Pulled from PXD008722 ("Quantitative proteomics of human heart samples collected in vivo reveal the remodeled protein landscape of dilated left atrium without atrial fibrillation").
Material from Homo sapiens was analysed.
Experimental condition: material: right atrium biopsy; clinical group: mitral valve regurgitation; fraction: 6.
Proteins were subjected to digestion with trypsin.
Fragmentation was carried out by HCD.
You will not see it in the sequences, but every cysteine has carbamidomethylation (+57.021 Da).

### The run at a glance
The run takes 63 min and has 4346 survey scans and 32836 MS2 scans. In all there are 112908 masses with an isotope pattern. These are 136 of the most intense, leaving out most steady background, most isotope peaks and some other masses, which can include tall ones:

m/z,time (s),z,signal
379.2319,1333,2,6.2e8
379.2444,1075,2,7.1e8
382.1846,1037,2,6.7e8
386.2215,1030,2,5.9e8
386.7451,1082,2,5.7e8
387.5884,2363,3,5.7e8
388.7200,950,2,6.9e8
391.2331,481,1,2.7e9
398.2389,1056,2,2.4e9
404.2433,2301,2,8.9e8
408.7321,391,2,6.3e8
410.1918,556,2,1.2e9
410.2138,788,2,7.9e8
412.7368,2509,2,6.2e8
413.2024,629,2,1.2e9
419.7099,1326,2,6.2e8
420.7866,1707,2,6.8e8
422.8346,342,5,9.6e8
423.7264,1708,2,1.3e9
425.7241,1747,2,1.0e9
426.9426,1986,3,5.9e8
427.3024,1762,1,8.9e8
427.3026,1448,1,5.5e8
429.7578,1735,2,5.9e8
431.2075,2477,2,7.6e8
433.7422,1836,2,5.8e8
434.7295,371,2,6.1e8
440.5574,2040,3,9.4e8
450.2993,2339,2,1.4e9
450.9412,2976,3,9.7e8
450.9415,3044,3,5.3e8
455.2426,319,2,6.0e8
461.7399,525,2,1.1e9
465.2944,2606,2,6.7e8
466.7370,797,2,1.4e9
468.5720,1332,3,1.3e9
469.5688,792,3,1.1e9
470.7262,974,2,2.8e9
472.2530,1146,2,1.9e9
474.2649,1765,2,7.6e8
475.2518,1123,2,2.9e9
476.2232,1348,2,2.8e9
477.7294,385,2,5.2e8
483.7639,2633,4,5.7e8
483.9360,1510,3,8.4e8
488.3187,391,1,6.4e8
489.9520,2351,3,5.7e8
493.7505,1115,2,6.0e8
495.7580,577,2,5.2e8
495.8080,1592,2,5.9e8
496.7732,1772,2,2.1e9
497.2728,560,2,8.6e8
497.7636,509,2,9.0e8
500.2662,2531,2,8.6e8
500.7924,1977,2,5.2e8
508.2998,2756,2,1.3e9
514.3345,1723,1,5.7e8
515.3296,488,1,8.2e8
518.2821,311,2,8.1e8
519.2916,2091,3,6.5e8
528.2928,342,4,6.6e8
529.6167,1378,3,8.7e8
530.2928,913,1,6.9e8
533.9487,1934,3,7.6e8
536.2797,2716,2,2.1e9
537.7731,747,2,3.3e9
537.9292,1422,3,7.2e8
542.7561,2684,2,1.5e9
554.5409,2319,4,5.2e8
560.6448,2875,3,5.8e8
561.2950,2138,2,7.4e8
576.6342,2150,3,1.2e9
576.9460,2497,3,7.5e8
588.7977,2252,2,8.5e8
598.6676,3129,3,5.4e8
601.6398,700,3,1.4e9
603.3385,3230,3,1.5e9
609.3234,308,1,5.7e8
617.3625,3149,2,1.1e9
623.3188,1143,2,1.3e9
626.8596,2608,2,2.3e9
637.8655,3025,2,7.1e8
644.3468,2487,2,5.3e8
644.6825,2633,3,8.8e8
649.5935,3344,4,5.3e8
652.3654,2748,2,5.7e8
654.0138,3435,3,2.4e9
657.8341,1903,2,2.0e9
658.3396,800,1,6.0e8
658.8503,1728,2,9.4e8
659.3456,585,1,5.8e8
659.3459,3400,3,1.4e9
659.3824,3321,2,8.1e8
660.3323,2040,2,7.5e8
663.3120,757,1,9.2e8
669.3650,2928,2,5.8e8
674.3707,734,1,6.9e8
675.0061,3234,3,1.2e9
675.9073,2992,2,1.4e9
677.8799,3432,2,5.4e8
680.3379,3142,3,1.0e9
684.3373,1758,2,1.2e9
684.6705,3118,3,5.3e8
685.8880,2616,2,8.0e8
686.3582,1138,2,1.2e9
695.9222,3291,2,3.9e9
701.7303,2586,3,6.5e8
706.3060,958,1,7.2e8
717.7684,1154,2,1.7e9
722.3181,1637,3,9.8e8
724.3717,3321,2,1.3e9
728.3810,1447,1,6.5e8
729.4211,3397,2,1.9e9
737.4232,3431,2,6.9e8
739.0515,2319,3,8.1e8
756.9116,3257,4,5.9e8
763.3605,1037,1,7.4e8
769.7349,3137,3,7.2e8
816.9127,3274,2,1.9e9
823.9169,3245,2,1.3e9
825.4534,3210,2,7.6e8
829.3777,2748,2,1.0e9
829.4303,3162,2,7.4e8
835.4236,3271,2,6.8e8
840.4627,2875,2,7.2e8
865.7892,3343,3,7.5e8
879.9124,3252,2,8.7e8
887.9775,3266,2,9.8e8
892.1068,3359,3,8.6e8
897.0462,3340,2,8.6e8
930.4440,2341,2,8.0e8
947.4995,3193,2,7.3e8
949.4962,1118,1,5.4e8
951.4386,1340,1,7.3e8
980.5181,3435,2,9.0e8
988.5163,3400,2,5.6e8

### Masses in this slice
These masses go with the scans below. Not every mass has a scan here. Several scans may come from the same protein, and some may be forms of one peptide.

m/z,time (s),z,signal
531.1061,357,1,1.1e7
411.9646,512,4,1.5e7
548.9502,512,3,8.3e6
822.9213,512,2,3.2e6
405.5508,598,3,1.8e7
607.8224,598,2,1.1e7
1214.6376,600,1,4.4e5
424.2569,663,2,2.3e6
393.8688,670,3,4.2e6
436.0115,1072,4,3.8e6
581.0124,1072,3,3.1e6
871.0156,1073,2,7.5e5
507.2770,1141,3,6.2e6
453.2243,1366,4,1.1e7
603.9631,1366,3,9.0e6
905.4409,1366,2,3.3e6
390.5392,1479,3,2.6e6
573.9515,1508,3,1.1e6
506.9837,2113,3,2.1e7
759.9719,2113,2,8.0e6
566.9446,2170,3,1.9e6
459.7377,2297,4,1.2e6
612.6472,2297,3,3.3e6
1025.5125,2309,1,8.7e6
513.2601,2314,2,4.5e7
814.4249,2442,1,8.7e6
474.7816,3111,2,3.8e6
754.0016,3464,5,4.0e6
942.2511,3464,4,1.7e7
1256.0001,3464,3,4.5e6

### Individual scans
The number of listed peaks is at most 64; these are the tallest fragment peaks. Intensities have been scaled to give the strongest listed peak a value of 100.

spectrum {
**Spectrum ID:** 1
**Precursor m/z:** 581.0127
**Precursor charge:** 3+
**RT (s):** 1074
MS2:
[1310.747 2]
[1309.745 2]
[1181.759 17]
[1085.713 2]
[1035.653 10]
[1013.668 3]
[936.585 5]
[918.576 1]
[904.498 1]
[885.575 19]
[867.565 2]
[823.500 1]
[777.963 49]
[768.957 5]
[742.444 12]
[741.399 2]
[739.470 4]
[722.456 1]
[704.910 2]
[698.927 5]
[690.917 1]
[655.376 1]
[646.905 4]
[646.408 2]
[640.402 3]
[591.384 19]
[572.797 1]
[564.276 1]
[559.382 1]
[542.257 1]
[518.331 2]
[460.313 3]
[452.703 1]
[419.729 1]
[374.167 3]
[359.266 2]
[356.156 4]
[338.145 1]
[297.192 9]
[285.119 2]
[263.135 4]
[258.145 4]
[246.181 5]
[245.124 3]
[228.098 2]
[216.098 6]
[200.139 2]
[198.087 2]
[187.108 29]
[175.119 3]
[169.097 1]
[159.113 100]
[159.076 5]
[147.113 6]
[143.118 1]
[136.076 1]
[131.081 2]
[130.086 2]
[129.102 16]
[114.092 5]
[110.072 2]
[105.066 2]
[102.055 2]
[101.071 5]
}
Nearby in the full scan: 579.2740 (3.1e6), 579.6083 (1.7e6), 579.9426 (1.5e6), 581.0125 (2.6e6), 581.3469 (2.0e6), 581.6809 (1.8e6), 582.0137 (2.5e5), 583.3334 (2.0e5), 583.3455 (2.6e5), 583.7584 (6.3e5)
Shortlist:
#1 SVASSQPAKPTKVTLVK (prob. 0.99)
Annotation: 159.113 is a2, 777.963 is y15^2, 187.108 is b2, 885.575 is y8, 591.384 is y11^2, 1181.759 is y11, 129.102 is y1-18, 742.444 is y14^2, 297.192 is PAK internal, 216.098 is SQ internal, 147.113 is y1, 101.071 is immonium Q, 246.181 is y2, 698.927 is y13^2, 159.076 is AS internal, 768.957 is y15-18^2, 258.145 is b3, 646.905 is y12-17^2, 460.313 is y4, 374.167 is ASSQ internal, 640.402 is PTKVTL internal, 1013.668 is y9, 130.086 is y1-17, 359.266 is y3, 131.081 is AS-28 internal, 200.139 is AK internal, 198.087 is SQ-18 internal, 867.565 is y8-18, 646.408 is y12-18^2, 542.257 is b6-18, 559.382 is y5, 169.097 is b2-18

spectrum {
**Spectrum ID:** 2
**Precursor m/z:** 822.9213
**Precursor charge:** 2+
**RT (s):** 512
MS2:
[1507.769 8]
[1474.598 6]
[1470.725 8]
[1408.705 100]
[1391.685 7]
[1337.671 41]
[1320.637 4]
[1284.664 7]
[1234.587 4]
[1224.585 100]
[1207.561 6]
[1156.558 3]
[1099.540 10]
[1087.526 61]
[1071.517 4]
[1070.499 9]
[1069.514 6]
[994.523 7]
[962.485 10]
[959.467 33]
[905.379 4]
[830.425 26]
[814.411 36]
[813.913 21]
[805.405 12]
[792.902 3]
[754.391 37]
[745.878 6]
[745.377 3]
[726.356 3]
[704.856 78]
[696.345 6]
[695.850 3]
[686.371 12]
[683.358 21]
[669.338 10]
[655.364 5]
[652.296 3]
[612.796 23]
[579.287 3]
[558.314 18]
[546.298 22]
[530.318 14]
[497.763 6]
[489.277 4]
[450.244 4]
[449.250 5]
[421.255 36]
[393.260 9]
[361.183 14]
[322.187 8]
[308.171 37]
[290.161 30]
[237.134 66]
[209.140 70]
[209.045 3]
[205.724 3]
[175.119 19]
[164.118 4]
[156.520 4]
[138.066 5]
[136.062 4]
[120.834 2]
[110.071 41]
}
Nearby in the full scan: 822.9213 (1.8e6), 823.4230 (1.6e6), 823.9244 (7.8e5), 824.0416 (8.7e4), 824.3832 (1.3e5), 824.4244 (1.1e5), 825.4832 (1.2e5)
Shortlist:
#1 HVALHQEFHGKGER (prob. 0.99)
Annotation: 1224.585 is y10, 1408.705 is y12, 704.856 is y12^2, 209.140 is a2, 237.134 is b2, 1087.526 is y9, 1337.671 is y11, 110.071 is immonium H, 754.391 is y13^2, 308.171 is b3, 814.411 is parent-17^2, 421.255 is b4, 959.467 is y8, 290.161 is b3-18, 830.425 is y7, 612.796 is y10^2, 546.298 is y5, 683.358 is y6, 813.913 is parent-18^2, 175.119 is y1, 558.314 is b5, 530.318 is a5, 361.183 is y3, 686.371 is b6, 1099.540 is b9, 669.338 is y11^2, 962.485 is b8, 393.260 is a4, 1070.499 is y9-17, 1470.725 is b13, 1507.769 is y13, 322.187 is ALH internal, 1391.685 is y12-17, 1284.664 is b11, 1207.561 is y10-17, 745.878 is y13-17^2, 696.345 is y12-17^2, 1069.514 is y9-18, 489.277 is y4, 450.244 is ALHQ internal, 1320.637 is y11-17, 695.850 is y12-18^2, 1156.558 is b10

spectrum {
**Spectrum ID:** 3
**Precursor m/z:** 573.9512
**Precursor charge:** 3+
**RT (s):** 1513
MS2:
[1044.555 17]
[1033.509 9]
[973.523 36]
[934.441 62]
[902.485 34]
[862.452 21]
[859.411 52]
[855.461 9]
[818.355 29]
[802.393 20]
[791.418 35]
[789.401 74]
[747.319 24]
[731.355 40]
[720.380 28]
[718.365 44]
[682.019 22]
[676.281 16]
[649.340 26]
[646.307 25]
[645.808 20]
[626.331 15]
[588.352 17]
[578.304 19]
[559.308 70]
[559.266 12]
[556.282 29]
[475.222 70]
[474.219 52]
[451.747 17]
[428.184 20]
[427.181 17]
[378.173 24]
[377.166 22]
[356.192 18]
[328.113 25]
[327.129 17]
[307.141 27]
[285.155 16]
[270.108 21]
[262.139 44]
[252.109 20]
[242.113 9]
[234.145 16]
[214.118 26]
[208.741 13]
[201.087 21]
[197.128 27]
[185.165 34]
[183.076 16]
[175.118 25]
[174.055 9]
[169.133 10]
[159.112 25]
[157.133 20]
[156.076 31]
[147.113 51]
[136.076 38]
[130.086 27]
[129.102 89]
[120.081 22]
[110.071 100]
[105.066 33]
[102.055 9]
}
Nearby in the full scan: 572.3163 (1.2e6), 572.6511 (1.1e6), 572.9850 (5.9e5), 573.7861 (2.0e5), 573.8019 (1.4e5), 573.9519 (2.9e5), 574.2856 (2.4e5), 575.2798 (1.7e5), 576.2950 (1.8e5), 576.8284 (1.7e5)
Shortlist:
#1 HNAW[Trp->Kynurenin]YAALATRPGCK (prob. 0.85)
Annotation: 110.071 is immonium H, 129.102 is y1-18, 789.401 is y7, 147.113 is y1, 718.365 is y6, 136.076 is immonium Y, 973.523 is y9, 902.485 is y8, 818.355 is b7, 130.086 is y1-17, 307.141 is y2, 747.319 is b6, 252.109 is b2, 451.747 is y8^2, 1044.555 is y10, 676.281 is b5

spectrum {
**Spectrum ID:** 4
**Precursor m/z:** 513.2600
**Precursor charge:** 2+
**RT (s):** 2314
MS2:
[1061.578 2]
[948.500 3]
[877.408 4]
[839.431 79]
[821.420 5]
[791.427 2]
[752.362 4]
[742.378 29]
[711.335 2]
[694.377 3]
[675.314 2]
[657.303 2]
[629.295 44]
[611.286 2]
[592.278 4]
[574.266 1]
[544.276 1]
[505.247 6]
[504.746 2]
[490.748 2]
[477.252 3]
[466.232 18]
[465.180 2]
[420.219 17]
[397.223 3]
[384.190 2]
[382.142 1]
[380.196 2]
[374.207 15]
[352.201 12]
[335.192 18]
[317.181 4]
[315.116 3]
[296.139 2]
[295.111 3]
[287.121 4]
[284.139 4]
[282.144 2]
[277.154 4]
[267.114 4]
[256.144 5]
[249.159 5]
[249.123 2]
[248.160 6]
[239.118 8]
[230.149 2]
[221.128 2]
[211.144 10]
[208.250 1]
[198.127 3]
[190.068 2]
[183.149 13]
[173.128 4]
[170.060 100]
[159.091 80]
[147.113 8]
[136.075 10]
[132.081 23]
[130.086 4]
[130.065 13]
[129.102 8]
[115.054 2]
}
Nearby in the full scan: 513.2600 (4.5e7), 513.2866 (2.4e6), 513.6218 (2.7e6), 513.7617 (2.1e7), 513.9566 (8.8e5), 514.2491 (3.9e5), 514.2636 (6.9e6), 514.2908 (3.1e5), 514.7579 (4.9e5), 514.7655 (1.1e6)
Shortlist:
#1 WPLYMSTK (prob. 0.99)
Annotation: 159.091 is immonium W, 839.431 is y7, 629.295 is y5, 742.378 is y6, 335.192 is y3, 466.232 is y4, 420.219 is y7^2, 374.207 is PLY internal, 183.149 is PL-28 internal, 136.075 is immonium Y, 211.144 is PL internal, 147.113 is y1, 129.102 is y1-18, 248.160 is y2, 505.247 is PLYM internal, 249.159 is LY-28 internal, 256.144 is a2, 821.420 is y7-18, 277.154 is LY internal, 317.181 is y3-18, 130.086 is y1-17, 592.278 is PLYMS internal, 284.139 is b2, 267.114 is YM-28 internal, 397.223 is b3, 295.111 is YM internal, 611.286 is y5-18, 230.149 is y2-18, 504.746 is parent-17^2, 382.142 is YMS internal

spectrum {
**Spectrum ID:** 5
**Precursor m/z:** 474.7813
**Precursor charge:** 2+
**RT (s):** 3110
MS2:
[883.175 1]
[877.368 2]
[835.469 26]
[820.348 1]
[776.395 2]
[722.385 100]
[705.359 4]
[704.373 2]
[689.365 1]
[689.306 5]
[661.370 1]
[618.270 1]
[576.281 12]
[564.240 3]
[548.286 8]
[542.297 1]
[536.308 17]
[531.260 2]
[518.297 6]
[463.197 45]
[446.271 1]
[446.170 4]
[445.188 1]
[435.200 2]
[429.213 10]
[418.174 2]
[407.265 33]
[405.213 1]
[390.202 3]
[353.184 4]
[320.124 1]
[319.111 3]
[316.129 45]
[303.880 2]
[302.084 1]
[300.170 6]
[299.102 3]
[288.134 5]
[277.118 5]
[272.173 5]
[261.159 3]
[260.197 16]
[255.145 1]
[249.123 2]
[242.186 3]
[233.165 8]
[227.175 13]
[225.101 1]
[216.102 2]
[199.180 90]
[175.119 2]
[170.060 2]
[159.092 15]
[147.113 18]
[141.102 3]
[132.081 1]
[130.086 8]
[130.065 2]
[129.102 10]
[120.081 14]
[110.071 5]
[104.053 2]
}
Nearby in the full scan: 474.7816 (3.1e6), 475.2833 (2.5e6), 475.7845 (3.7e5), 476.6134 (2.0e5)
Shortlist:
#1 IIWQ[Deamidated]FIK (prob. 0.99)
Annotation: 722.385 is y5, 199.180 is a2, 463.197 is WQ[Deamidated]F internal, 316.129 is WQ[Deamidated] internal, 407.265 is y3, 835.469 is y6, 147.113 is y1, 536.308 is y4, 260.197 is y2, 159.092 is immonium W, 120.081 is immonium F, 227.175 is b2, 576.281 is IWQ[Deamidated]F internal, 129.102 is y1-18, 429.213 is IWQ[Deamidated] internal, 130.086 is y1-17, 233.165 is FI-28 internal, 300.170 is IW internal, 518.297 is y4-18, 277.118 is Q[Deamidated]F internal, 272.173 is IW-28 internal, 288.134 is WQ[Deamidated]-28 internal, 705.359 is y5-17, 353.184 is y5-17^2, 261.159 is FI internal, 390.202 is Q[Deamidated]FI internal, 242.186 is y2-18, 249.123 is Q[Deamidated]F-28 internal, 661.370 is a5, 689.365 is b5, 542.297 is b4

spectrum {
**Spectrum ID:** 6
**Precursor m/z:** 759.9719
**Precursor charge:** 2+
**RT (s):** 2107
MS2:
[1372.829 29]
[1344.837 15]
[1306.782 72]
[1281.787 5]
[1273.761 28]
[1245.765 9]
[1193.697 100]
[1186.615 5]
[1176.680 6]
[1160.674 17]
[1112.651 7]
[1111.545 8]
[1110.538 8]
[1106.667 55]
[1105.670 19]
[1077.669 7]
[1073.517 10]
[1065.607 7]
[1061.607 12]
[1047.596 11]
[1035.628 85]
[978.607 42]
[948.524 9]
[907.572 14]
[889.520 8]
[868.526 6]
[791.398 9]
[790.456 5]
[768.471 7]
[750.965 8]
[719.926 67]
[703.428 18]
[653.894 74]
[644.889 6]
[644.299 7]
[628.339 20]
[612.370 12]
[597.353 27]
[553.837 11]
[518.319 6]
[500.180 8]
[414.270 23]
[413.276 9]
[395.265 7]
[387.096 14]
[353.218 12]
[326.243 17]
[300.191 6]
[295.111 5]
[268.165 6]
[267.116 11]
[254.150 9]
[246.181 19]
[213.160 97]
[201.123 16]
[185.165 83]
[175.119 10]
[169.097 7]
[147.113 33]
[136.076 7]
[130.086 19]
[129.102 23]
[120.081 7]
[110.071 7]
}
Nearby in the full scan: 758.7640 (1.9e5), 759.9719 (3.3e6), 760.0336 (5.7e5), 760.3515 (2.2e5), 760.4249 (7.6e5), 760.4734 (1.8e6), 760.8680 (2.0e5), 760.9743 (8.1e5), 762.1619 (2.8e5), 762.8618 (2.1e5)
Shortlist:
#1 LVLSAGPLRPTPAVK (prob. 0.99)
Annotation: 1193.697 is y12, 213.160 is b2, 1035.628 is y10, 185.165 is a2, 653.894 is y13^2, 1306.782 is y13, 1106.667 is y11, 978.607 is y9, 147.113 is y1, 1372.829 is b14, 1273.761 is b13, 597.353 is y12^2, 129.102 is y1-18, 414.270 is y4, 246.181 is y2, 1105.670 is b11, 130.086 is y1-17, 703.428 is y14^2, 326.243 is b3, 201.123 is LS internal, 1344.837 is a14, 907.572 is b9, 612.370 is y6, 553.837 is y11^2, 1245.765 is a13, 413.276 is b4, 750.965 is parent-18^2, 395.265 is b4-18, 768.471 is y7, 1077.669 is a11, 169.097 is PA internal, 268.165 is GPL internal, 518.319 is y10^2, 644.889 is y13-18^2, 300.191 is y3-17, 1176.680 is y12-17

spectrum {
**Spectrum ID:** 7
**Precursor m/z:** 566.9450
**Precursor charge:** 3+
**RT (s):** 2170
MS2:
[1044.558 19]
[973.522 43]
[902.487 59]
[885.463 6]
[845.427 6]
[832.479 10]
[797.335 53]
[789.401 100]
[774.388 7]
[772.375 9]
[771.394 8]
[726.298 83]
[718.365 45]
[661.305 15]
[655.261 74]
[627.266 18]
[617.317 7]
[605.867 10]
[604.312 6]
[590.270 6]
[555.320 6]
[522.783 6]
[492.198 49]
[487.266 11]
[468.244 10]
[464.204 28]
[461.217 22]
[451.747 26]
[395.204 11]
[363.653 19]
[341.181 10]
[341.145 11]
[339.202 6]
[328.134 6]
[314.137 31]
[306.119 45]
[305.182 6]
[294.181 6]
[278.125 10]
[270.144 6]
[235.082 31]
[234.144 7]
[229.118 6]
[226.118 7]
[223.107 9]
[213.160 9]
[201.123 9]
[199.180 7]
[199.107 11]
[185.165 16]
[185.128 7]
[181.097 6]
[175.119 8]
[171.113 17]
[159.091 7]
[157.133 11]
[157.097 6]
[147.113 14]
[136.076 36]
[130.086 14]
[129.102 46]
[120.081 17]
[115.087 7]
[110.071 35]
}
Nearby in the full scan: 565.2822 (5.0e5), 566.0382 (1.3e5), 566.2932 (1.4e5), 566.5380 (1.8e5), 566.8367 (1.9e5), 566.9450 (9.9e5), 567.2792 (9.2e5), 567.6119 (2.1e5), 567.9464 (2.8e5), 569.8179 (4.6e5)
Against scan 3, the neutral mass is about 21.02 Da lighter. Shared peaks include scan 3's y1, y6, y7, y8, y8^2, y9 and y10. Moved by the same mass: that scan's b5 to 655.261, b6 to 726.298, b7 to 797.335.
Shortlist:
#1 HN[Ammonia-loss]AWYAALATRPGCK (prob. 0.75)
Annotation: 789.401 is y7, 726.298 is b6, 655.261 is b5, 902.487 is y8, 797.335 is b7, 492.198 is b4, 129.102 is y1-18, 306.119 is b3, 718.365 is y6, 973.522 is y9, 136.076 is immonium Y, 110.071 is immonium H, 235.082 is b2, 464.204 is a4, 451.747 is y8^2, 461.217 is y4, 363.653 is b6^2, 1044.558 is y10, 627.266 is a5, 147.113 is y1, 130.086 is y1-17, 157.133 is AL-28 internal, 395.204 is y7^2, 487.266 is y9^2, 278.125 is a3, 772.375 is y7-17, 771.394 is y7-18, 159.091 is immonium W, 617.317 is y5, 185.128 is AL internal, 522.783 is y10^2, 604.312 is y11^2, 885.463 is y8-17, 328.134 is b5^2

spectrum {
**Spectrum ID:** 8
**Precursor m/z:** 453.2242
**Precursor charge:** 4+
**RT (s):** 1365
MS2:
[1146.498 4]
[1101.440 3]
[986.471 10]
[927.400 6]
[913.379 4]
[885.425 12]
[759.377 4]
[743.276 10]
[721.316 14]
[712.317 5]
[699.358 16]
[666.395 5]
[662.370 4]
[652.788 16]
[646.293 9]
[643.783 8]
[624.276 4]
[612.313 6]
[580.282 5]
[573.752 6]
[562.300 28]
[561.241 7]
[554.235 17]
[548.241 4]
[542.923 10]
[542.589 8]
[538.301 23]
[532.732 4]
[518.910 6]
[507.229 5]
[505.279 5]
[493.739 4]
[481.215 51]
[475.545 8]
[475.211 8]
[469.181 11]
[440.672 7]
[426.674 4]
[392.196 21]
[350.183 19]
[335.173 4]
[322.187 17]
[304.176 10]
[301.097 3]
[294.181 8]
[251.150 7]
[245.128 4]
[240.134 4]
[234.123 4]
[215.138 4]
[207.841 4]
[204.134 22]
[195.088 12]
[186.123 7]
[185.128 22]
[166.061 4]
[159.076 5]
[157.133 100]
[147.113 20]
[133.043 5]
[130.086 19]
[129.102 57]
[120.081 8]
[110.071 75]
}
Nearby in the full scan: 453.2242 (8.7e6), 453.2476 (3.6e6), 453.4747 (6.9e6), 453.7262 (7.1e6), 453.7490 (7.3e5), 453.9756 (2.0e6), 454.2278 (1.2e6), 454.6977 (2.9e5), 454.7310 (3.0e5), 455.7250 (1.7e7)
Shortlist:
#1 ALALHGTCTGEHGIGMGK (prob. 0.99)
Annotation: 157.133 is a2, 110.071 is immonium H, 129.102 is y1-18, 481.215 is y14^3, 562.300 is y6, 204.134 is y2, 185.128 is b2, 392.196 is y4, 147.113 is y1, 350.183 is y7^2, 130.086 is y1-17, 322.187 is ALH internal, 652.788 is y13^2, 699.358 is y7, 721.316 is y14^2, 195.088 is HG internal, 885.425 is y9, 986.471 is y10, 542.923 is y16^3 isotope, 542.589 is y16^3, 643.783 is y13-18^2, 186.123 is y2-18, 251.150 is LH internal, 573.752 is y11^2, 518.910 is y15^3, 712.317 is y14-18^2, 505.279 is y5, 580.282 is y17^3, 133.043 is immonium C(cam), 159.076 is GT internal, 624.276 is y12^2, 493.739 is y10^2, 1146.498 is y11, 335.173 is y3

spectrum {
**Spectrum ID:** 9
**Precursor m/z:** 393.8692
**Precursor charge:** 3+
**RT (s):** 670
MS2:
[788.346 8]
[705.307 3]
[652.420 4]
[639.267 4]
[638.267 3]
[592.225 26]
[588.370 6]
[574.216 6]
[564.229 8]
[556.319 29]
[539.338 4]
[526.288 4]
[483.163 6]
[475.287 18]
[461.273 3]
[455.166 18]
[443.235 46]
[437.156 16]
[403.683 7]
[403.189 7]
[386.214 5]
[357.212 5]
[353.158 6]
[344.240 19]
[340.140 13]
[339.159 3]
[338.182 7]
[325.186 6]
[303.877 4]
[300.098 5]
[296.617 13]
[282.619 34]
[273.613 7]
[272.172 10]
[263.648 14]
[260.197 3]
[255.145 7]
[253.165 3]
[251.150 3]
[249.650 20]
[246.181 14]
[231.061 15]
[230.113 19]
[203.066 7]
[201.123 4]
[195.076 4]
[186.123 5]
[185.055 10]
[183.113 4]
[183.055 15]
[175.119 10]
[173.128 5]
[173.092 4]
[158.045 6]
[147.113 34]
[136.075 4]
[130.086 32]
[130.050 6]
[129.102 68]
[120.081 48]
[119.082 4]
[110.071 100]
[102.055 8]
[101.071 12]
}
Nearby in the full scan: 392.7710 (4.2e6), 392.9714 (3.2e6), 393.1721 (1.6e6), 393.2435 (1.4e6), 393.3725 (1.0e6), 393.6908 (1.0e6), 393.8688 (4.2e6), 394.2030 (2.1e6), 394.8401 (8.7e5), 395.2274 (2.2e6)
Shortlist:
#1 HW[Oxidation]DHLTQVK (prob. 0.70)
Annotation: 110.071 is immonium H, 129.102 is y1-18, 147.113 is y1, 130.086 is y1-17, 592.225 is b4, 455.166 is b3, 475.287 is y4, 437.156 is b3-18, 246.181 is y2, 296.617 is b4^2, 340.140 is b2, 101.071 is immonium Q, 564.229 is a4, 788.346 is b6-18, 403.683 is b6^2, 588.370 is y5, 574.216 is b4-18, 353.158 is b5^2, 357.212 is y3-17, 705.307 is b5

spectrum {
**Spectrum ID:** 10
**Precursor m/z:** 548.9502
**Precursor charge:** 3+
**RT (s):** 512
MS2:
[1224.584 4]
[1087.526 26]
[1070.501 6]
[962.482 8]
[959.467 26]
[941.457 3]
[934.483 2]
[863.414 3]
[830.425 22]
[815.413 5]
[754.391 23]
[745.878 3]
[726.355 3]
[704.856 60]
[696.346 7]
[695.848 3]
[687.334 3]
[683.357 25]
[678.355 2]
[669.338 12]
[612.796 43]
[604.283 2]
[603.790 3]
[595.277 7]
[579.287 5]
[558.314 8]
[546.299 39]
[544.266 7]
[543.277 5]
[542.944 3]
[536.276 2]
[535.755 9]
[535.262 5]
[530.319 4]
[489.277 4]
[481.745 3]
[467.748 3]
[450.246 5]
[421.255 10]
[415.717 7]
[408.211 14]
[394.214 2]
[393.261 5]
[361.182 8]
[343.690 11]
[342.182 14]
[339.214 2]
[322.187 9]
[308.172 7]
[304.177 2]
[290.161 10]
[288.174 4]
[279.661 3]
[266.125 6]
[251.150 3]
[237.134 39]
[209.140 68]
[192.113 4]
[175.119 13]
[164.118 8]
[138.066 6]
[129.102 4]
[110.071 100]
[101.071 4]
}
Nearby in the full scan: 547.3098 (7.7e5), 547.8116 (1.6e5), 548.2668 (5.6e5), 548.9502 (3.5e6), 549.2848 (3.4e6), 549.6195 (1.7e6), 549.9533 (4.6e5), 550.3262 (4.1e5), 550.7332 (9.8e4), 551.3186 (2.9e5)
Same neutral mass as scan 2, in a different charge state and at about the same time. Shared peaks include scan 2's y7, y8, y9, y10, y10^2, y11^2, y12^2 and y13^2.
Shortlist:
#1 HVALHQEFHGKGER (prob. 0.99)
Annotation: 110.071 is immonium H, 209.140 is a2, 704.856 is y12^2, 612.796 is y10^2, 237.134 is b2, 546.299 is y5, 959.467 is y8, 1087.526 is y9, 683.357 is y6, 754.391 is y13^2, 830.425 is y7, 342.182 is y6^2, 408.211 is b7^2, 175.119 is y1, 669.338 is y11^2, 343.690 is b6^2, 290.161 is b3-18, 421.255 is b4, 535.755 is y9-17^2, 322.187 is ALH internal, 558.314 is b5, 361.182 is y3, 962.482 is b8, 308.172 is b3, 544.266 is y9^2, 415.717 is y7^2, 696.346 is y12-17^2, 266.125 is HQ internal, 1070.501 is y9-17, 815.413 is b7, 535.262 is y9-18^2, 543.277 is parent-17^3, 393.261 is a4, 450.246 is ALHQ internal, 1224.584 is y10, 489.277 is y4, 530.319 is a5, 101.071 is immonium Q, 695.848 is y12-18^2, 279.661 is b5^2, 481.745 is b8^2, 251.150 is LH internal, 745.878 is y13-17^2, 603.790 is y10-18^2, 941.457 is y8-18, 542.944 is parent-18^3, 604.283 is y10-17^2, 934.483 is a8

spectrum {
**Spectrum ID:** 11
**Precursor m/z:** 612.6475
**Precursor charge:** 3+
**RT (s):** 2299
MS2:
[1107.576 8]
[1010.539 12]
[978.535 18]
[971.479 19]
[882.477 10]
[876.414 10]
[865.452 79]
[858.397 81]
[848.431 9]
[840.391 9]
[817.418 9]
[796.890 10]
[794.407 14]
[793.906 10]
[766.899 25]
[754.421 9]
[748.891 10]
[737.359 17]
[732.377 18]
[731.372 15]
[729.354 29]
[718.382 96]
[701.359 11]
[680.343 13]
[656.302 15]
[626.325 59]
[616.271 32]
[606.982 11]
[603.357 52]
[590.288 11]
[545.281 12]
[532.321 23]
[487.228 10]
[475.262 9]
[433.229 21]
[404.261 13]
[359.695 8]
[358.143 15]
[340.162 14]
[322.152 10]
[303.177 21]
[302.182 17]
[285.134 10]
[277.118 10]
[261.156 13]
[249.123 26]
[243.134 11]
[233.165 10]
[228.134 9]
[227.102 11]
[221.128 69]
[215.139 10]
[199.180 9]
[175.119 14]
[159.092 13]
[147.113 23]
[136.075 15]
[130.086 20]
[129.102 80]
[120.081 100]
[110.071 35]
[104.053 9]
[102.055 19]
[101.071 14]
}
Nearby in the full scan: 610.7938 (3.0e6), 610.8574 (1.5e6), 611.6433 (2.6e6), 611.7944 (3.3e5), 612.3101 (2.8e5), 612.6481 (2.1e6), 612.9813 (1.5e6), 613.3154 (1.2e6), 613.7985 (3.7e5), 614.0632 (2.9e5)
Shortlist:
#1 TTHFEIEIFDAQTRK (prob. 0.99)
Annotation: 120.081 is immonium F, 718.382 is y6, 858.397 is b7, 129.102 is y1-18, 865.452 is y7, 603.357 is y5, 110.071 is immonium H, 616.271 is b5, 729.354 is b6, 249.123 is FE-28 internal, 532.321 is y4, 147.113 is y1, 433.229 is y7^2, 130.086 is y1-17, 971.479 is b8, 102.055 is immonium E, 978.535 is y8, 302.182 is y5^2, 101.071 is immonium Q, 340.162 is b3, 404.261 is y3, 545.281 is y9-18^2, 243.134 is EI internal, 701.359 is y6-17, 487.228 is b4, 285.134 is HF internal, 215.139 is EI-28 internal, 322.152 is b3-18, 277.118 is FE internal, 748.891 is y12^2, 817.418 is y13^2, 848.431 is y7-17, 840.391 is b7-18, 359.695 is y6^2, 1107.576 is y9

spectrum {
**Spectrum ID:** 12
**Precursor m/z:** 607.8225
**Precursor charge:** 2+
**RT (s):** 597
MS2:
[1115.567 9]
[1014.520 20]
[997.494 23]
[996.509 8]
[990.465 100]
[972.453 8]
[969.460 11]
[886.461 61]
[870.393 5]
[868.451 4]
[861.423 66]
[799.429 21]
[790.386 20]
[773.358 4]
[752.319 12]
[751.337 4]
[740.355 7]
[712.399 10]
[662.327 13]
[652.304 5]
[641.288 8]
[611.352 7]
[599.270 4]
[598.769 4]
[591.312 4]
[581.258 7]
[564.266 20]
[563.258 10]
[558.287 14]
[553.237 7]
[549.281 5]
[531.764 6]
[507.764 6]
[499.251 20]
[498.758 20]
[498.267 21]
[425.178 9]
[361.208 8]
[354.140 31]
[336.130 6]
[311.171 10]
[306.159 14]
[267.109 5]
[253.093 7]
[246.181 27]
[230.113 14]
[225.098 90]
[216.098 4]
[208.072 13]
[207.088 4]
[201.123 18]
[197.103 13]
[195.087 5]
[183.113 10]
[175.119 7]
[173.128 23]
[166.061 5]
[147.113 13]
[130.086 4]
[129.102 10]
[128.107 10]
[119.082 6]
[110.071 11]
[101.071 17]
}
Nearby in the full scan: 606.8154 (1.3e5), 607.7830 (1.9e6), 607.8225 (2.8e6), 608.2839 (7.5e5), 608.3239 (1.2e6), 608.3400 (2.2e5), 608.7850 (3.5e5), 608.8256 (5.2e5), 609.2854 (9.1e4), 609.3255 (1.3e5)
Shortlist:
#1 VTQSSTIHDVK (prob. 0.99)
Annotation: 886.461 is y8, 246.181 is y2, 173.128 is a2, 997.494 is y9-17, 799.429 is y7, 498.267 is y4, 1014.520 is y9, 498.758 is y9-18^2, 499.251 is y9-17^2, 201.123 is b2, 101.071 is immonium Q, 558.287 is y10^2, 147.113 is y1, 110.071 is immonium H, 969.460 is b9, 311.171 is b3-18, 183.113 is b2-18, 129.102 is y1-18, 712.399 is y6, 1115.567 is y10, 361.208 is y3, 996.509 is y9-18, 611.352 is y5, 507.764 is y9^2, 549.281 is y10-18^2, 130.086 is y1-17, 868.451 is y8-18
Probably mixed in: SHEAQVQEMR (2+, m/z 607.78): 175.119 is y1, 225.098 is b2, 306.159 is y2, 354.140 is b3, 425.178 is b4, 553.237 is b5, 563.258 is y4, 652.304 is b6, 662.327 is y5, 790.386 is y6, 861.423 is y7, 990.465 is y8

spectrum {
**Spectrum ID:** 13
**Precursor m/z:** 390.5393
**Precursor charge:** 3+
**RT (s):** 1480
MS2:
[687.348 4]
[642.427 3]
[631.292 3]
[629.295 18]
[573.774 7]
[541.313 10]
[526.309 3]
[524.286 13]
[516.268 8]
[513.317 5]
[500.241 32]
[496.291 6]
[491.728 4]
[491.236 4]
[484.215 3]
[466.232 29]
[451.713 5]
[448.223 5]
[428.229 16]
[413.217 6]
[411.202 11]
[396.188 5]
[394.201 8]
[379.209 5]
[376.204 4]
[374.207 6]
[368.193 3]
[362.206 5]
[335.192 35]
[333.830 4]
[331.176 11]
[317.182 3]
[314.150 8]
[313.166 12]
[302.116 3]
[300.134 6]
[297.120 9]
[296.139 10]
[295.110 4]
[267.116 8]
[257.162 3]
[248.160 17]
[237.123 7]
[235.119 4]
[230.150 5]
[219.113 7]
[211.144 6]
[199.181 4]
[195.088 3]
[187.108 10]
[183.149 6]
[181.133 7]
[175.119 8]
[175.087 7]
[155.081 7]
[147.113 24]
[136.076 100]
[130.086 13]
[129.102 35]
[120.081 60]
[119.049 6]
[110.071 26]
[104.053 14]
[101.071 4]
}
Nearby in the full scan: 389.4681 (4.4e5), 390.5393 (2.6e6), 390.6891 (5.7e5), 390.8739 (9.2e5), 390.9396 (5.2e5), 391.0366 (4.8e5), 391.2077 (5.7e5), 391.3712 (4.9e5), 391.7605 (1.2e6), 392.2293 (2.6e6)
Relative to scan 4, this peptide measures about 144.09 Da heavier. Shared peaks include scan 4's y1, y2, y3, y4 and y5. Moved by the same mass: scan 4's b2 to 428.229 (b3 here), b3 to 541.313 (b4 here).
Shortlist:
#1 KW[Oxidation]PLYMSTK (prob. 0.75)
Annotation: 136.076 is immonium Y, 335.192 is y3, 129.102 is y1-18, 466.232 is y4, 147.113 is y1, 629.295 is y5, 248.160 is y2, 428.229 is b3, 104.053 is immonium M, 130.086 is y1-17, 524.286 is b4-17, 313.166 is b2-18, 411.202 is b3-17, 331.176 is b2, 541.313 is b4, 267.116 is YM-28 internal, 314.150 is b2-17, 211.144 is PL internal, 413.217 is W[Oxidation]PL internal, 374.207 is PLY internal, 183.149 is PL-28 internal, 300.134 is W[Oxidation]P internal, 230.150 is y2-18, 448.223 is y4-18, 513.317 is a4, 687.348 is b5-17, 295.110 is YM internal, 317.182 is y3-18

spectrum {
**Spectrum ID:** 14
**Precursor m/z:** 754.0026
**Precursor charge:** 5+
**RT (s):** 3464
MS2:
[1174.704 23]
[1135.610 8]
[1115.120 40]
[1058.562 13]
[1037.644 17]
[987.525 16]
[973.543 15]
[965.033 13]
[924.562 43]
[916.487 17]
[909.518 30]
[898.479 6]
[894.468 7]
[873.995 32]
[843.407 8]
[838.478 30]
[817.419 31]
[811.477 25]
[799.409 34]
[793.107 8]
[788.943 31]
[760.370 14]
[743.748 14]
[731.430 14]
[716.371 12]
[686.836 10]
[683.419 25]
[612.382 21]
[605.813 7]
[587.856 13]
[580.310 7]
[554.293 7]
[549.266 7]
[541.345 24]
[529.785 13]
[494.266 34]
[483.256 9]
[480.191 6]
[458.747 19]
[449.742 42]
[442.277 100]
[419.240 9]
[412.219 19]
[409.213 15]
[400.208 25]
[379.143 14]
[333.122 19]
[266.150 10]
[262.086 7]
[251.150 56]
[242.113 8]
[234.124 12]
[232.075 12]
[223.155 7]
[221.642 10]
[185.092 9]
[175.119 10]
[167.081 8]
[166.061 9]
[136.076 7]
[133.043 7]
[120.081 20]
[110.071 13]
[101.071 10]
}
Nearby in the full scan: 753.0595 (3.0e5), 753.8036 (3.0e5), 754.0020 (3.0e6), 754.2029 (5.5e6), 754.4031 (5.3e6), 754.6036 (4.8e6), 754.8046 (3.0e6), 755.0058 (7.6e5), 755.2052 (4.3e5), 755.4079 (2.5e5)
Shortlist:
#1 LHPAPEATVAATCAFPSVQAAVDSTVHILQAAVPVAR (prob. 0.99)
Annotation: 442.277 is y4, 251.150 is b2, 924.562 is y9, 449.742 is b9-18^2, 1115.120 is y22^2, 494.266 is b10^2, 799.409 is b8-18, 873.995 is y17^2, 788.943 is y15^2, 817.419 is b8, 838.478 is y16^2, 909.518 is y18^2, 683.419 is y7, 400.208 is b8-18^2, 811.477 is y8, 541.345 is y5, 1174.704 is y11, 612.382 is y6, 120.081 is immonium F, 458.747 is b9^2, 412.219 is PSVQ internal, 333.122 is ATC internal, 1037.644 is y10, 916.487 is b9, 987.525 is b10, 409.213 is b8^2, 973.543 is y19^2, 379.143 is CAF internal, 743.748 is y22^3, 731.430 is y14^2, 760.370 is b15-18^2, 1058.562 is b11, 110.071 is immonium H, 587.856 is y11^2, 965.033 is y19-17^2, 529.785 is b11^2, 232.075 is CA internal, 716.371 is b7, 101.071 is immonium Q, 266.150 is PAP internal, 221.642 is y4^2, 686.836 is b14-18^2, 175.119 is y1, 483.256 is PSVQA internal, 419.240 is b4, 185.092 is PS internal, 167.081 is PS-18 internal, 223.155 is a2, 262.086 is TC internal, 133.043 is immonium C(cam), 554.293 is PSVQAA internal, 580.310 is b12^2, 480.191 is TCAF internal, 898.479 is b9-18

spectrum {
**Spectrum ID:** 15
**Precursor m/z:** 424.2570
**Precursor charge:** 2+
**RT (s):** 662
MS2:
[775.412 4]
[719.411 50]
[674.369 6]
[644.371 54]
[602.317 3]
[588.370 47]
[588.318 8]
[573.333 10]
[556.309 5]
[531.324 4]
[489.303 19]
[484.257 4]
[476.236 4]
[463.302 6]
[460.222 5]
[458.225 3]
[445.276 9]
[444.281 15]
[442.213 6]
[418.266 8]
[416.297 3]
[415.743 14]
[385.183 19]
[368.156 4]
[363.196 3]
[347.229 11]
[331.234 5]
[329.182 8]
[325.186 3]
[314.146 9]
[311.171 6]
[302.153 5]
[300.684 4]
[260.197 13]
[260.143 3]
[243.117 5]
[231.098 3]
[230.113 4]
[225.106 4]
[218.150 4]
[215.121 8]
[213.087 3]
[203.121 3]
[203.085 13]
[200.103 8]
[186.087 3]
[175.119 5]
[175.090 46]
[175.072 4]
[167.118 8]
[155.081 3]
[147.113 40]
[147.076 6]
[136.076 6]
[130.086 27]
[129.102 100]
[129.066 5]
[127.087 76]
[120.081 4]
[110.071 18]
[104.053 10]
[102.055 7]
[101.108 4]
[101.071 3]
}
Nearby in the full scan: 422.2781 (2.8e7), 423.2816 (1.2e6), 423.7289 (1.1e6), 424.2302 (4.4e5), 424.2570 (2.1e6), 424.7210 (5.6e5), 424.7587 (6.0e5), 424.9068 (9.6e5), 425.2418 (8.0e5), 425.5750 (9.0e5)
Shortlist:
#1 KMVAASIK (prob. 0.99)
Annotation: 129.102 is y1-18, 719.411 is y7, 588.370 is y6, 147.113 is y1, 130.086 is y1-17, 489.303 is y5, 415.743 is parent-17^2, 260.197 is y2, 347.229 is y3, 104.053 is immonium M, 329.182 is VAAS internal, 588.318 is b6, 418.266 is y4, 243.117 is b2-17, 302.153 is MVA internal, 484.257 is b5-17, 101.108 is a1, 230.113 is AAS internal, 260.143 is b2

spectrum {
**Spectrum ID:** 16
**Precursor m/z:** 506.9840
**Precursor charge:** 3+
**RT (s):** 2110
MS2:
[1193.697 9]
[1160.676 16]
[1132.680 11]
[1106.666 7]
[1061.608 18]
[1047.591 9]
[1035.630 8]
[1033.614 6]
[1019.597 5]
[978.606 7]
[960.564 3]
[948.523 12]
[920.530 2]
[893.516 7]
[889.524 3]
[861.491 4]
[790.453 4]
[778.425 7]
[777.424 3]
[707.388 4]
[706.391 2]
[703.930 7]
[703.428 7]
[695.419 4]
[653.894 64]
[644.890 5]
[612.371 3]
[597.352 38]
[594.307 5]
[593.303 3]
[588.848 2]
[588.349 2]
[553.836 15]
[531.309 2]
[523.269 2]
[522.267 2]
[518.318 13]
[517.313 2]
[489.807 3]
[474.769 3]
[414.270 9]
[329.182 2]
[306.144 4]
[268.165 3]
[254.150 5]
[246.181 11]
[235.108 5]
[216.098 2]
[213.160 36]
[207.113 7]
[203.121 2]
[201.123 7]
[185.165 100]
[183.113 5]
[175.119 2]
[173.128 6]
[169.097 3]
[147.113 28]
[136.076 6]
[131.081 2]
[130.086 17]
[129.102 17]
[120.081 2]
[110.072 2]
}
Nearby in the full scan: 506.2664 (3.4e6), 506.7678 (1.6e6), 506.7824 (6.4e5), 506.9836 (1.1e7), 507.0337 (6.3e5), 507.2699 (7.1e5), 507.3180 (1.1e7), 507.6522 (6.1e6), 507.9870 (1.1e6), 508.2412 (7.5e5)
The same neutral mass as scan 6, at another charge and at about the same time. The peaks in common include that scan's y10, y10^2, y11, y11^2, y12, y12^2, y13^2 and y14^2.
Shortlist:
#1 LVLSAGPLRPTPAVK (prob. 0.99)
Annotation: 185.165 is a2, 653.894 is y13^2, 597.352 is y12^2, 213.160 is b2, 147.113 is y1, 129.102 is y1-18, 130.086 is y1-17, 553.836 is y11^2, 518.318 is y10^2, 246.181 is y2, 414.270 is y4, 1193.697 is y12, 1035.630 is y10, 201.123 is LS internal, 1106.666 is y11, 978.606 is y9, 703.930 is y14^2 isotope, 703.428 is y14^2, 173.128 is LS-28 internal, 644.890 is y13-18^2, 183.113 is LS-18 internal, 612.371 is y6, 489.807 is y9^2, 268.165 is GPL internal, 169.097 is PA internal, 216.098 is SAG internal, 588.848 is y12-18^2 isotope, 588.349 is y12-18^2, 329.182 is LSAG internal

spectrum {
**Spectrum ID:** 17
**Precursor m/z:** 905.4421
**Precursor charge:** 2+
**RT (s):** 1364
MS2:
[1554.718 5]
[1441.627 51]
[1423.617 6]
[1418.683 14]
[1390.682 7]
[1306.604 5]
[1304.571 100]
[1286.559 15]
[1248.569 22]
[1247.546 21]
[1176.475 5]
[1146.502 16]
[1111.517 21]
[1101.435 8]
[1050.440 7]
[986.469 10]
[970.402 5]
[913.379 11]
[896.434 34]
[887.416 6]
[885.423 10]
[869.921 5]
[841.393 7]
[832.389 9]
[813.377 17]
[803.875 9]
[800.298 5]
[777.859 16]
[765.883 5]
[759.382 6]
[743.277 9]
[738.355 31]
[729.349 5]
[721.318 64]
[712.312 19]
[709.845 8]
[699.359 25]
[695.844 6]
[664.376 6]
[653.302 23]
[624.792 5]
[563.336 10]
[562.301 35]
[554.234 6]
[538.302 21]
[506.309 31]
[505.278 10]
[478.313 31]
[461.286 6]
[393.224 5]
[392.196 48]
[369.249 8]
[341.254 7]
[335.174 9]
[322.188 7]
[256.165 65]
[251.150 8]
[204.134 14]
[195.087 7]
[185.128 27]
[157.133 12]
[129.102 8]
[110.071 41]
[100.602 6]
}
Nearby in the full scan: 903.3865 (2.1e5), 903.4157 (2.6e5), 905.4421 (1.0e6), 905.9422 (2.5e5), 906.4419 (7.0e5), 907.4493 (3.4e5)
Same neutral mass as scan 8, at another charge and at about the same time. The peaks in common include that scan's y4, y5, y6, y7, y9, y10, y11 and y14^2.
Shortlist:
#1 ALALHGTCTGEHGIGMGK (prob. 0.99)
Annotation: 1304.571 is y13, 256.165 is b3, 721.318 is y14^2, 1441.627 is y14, 392.196 is y4, 110.071 is immonium H, 562.301 is y6, 896.434 is parent-18^2, 478.313 is a5, 738.355 is b15^2, 506.309 is b5, 185.128 is b2, 699.359 is y7, 653.302 is b13^2, 1248.569 is b12, 1111.517 is b11, 1247.546 is y12, 712.312 is y14-18^2, 813.377 is y16^2, 777.859 is y15^2, 1146.502 is y11, 1286.559 is y13-18, 204.134 is y2, 1418.683 is b14, 157.133 is a2, 885.423 is y9, 505.278 is y5, 986.469 is y10, 832.389 is b17^2, 335.174 is y3, 803.875 is b16^2, 709.845 is b14^2, 369.249 is b4, 129.102 is y1-18, 251.150 is LH internal, 195.087 is HG internal, 322.188 is ALH internal, 1390.682 is a14, 341.254 is a4, 1423.617 is y14-18, 664.376 is b7, 729.349 is b15-18^2, 624.792 is b12^2, 1554.718 is y15, 869.921 is y17^2

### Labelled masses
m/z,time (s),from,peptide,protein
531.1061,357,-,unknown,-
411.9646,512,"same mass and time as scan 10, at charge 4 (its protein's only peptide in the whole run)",HVALHQEFHGKGER,FMC1 (rests on one peptide)
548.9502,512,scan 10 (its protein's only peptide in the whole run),HVALHQEFHGKGER,FMC1 (rests on one peptide)
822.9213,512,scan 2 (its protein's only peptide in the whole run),HVALHQEFHGKGER,FMC1 (rests on one peptide)
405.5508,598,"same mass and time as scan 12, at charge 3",VTQSSTIHDVK,TECRL
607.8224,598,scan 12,VTQSSTIHDVK,TECRL
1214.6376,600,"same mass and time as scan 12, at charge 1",VTQSSTIHDVK,TECRL
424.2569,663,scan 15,KMVAASIK,BLMH
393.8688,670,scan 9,HW[Oxidation]DHLTQVK (uncertain),"ECHS1, if the peptide is right"
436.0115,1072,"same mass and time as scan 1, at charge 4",SVASSQPAKPTKVTLVK,TJP1
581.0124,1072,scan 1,SVASSQPAKPTKVTLVK,TJP1
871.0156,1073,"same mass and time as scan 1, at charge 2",SVASSQPAKPTKVTLVK,TJP1
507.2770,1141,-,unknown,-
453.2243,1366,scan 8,ALALHGTCTGEHGIGMGK,LDHD
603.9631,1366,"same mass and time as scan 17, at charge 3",ALALHGTCTGEHGIGMGK,LDHD
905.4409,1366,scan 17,ALALHGTCTGEHGIGMGK,LDHD
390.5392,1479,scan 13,KW[Oxidation]PLYMSTK (uncertain),"IDH2, if the peptide is right"
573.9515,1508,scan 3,HNAW[Trp->Kynurenin]YAALATRPGCK,LDHD
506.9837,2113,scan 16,LVLSAGPLRPTPAVK,TECRL
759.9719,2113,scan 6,LVLSAGPLRPTPAVK,TECRL
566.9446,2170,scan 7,HN[Ammonia-loss]AWYAALATRPGCK (uncertain),"LDHD, if the peptide is right"
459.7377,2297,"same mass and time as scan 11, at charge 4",TTHFEIEIFDAQTRK,TECRL
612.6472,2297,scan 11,TTHFEIEIFDAQTRK,TECRL
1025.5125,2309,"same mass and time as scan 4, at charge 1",WPLYMSTK,IDH2
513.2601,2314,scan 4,WPLYMSTK,IDH2
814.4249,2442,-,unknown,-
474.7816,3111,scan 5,IIWQ[Deamidated]FIK,IDH2
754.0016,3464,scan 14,LHPAPEATVAATCAFPSVQAAVDSTVHILQAAVPVAR,LDHD
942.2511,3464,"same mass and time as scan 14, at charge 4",LHPAPEATVAATCAFPSVQAAVDSTVHILQAAVPVAR,LDHD
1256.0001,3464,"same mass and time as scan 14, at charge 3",LHPAPEATVAATCAFPSVQAAVDSTVHILQAAVPVAR,LDHD

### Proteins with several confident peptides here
- Scans 3, 8, 14 and 17: 3 peptides of Probable D-lactate dehydrogenase, mitochondrial (LDHD, Q86WU2). These scans cover residues 262-298, 371-385 and 455-472 of its 507 residues. Scan 7 may belong here too.
- Scans 4 and 5: 2 peptides of Isocitrate dehydrogenase [NADP], mitochondrial (IDH2, P48735). These scans cover residues 61-67 and 244-251 of its 452 residues. Scan 13 may belong here too.
- Scans 6, 11, 12 and 16: 3 peptides of Trans-2,3-enoyl-CoA reductase-like (TECRL, Q5HYJ1). These scans cover residues 39-53, 57-71 and 79-89 of its 363 residues.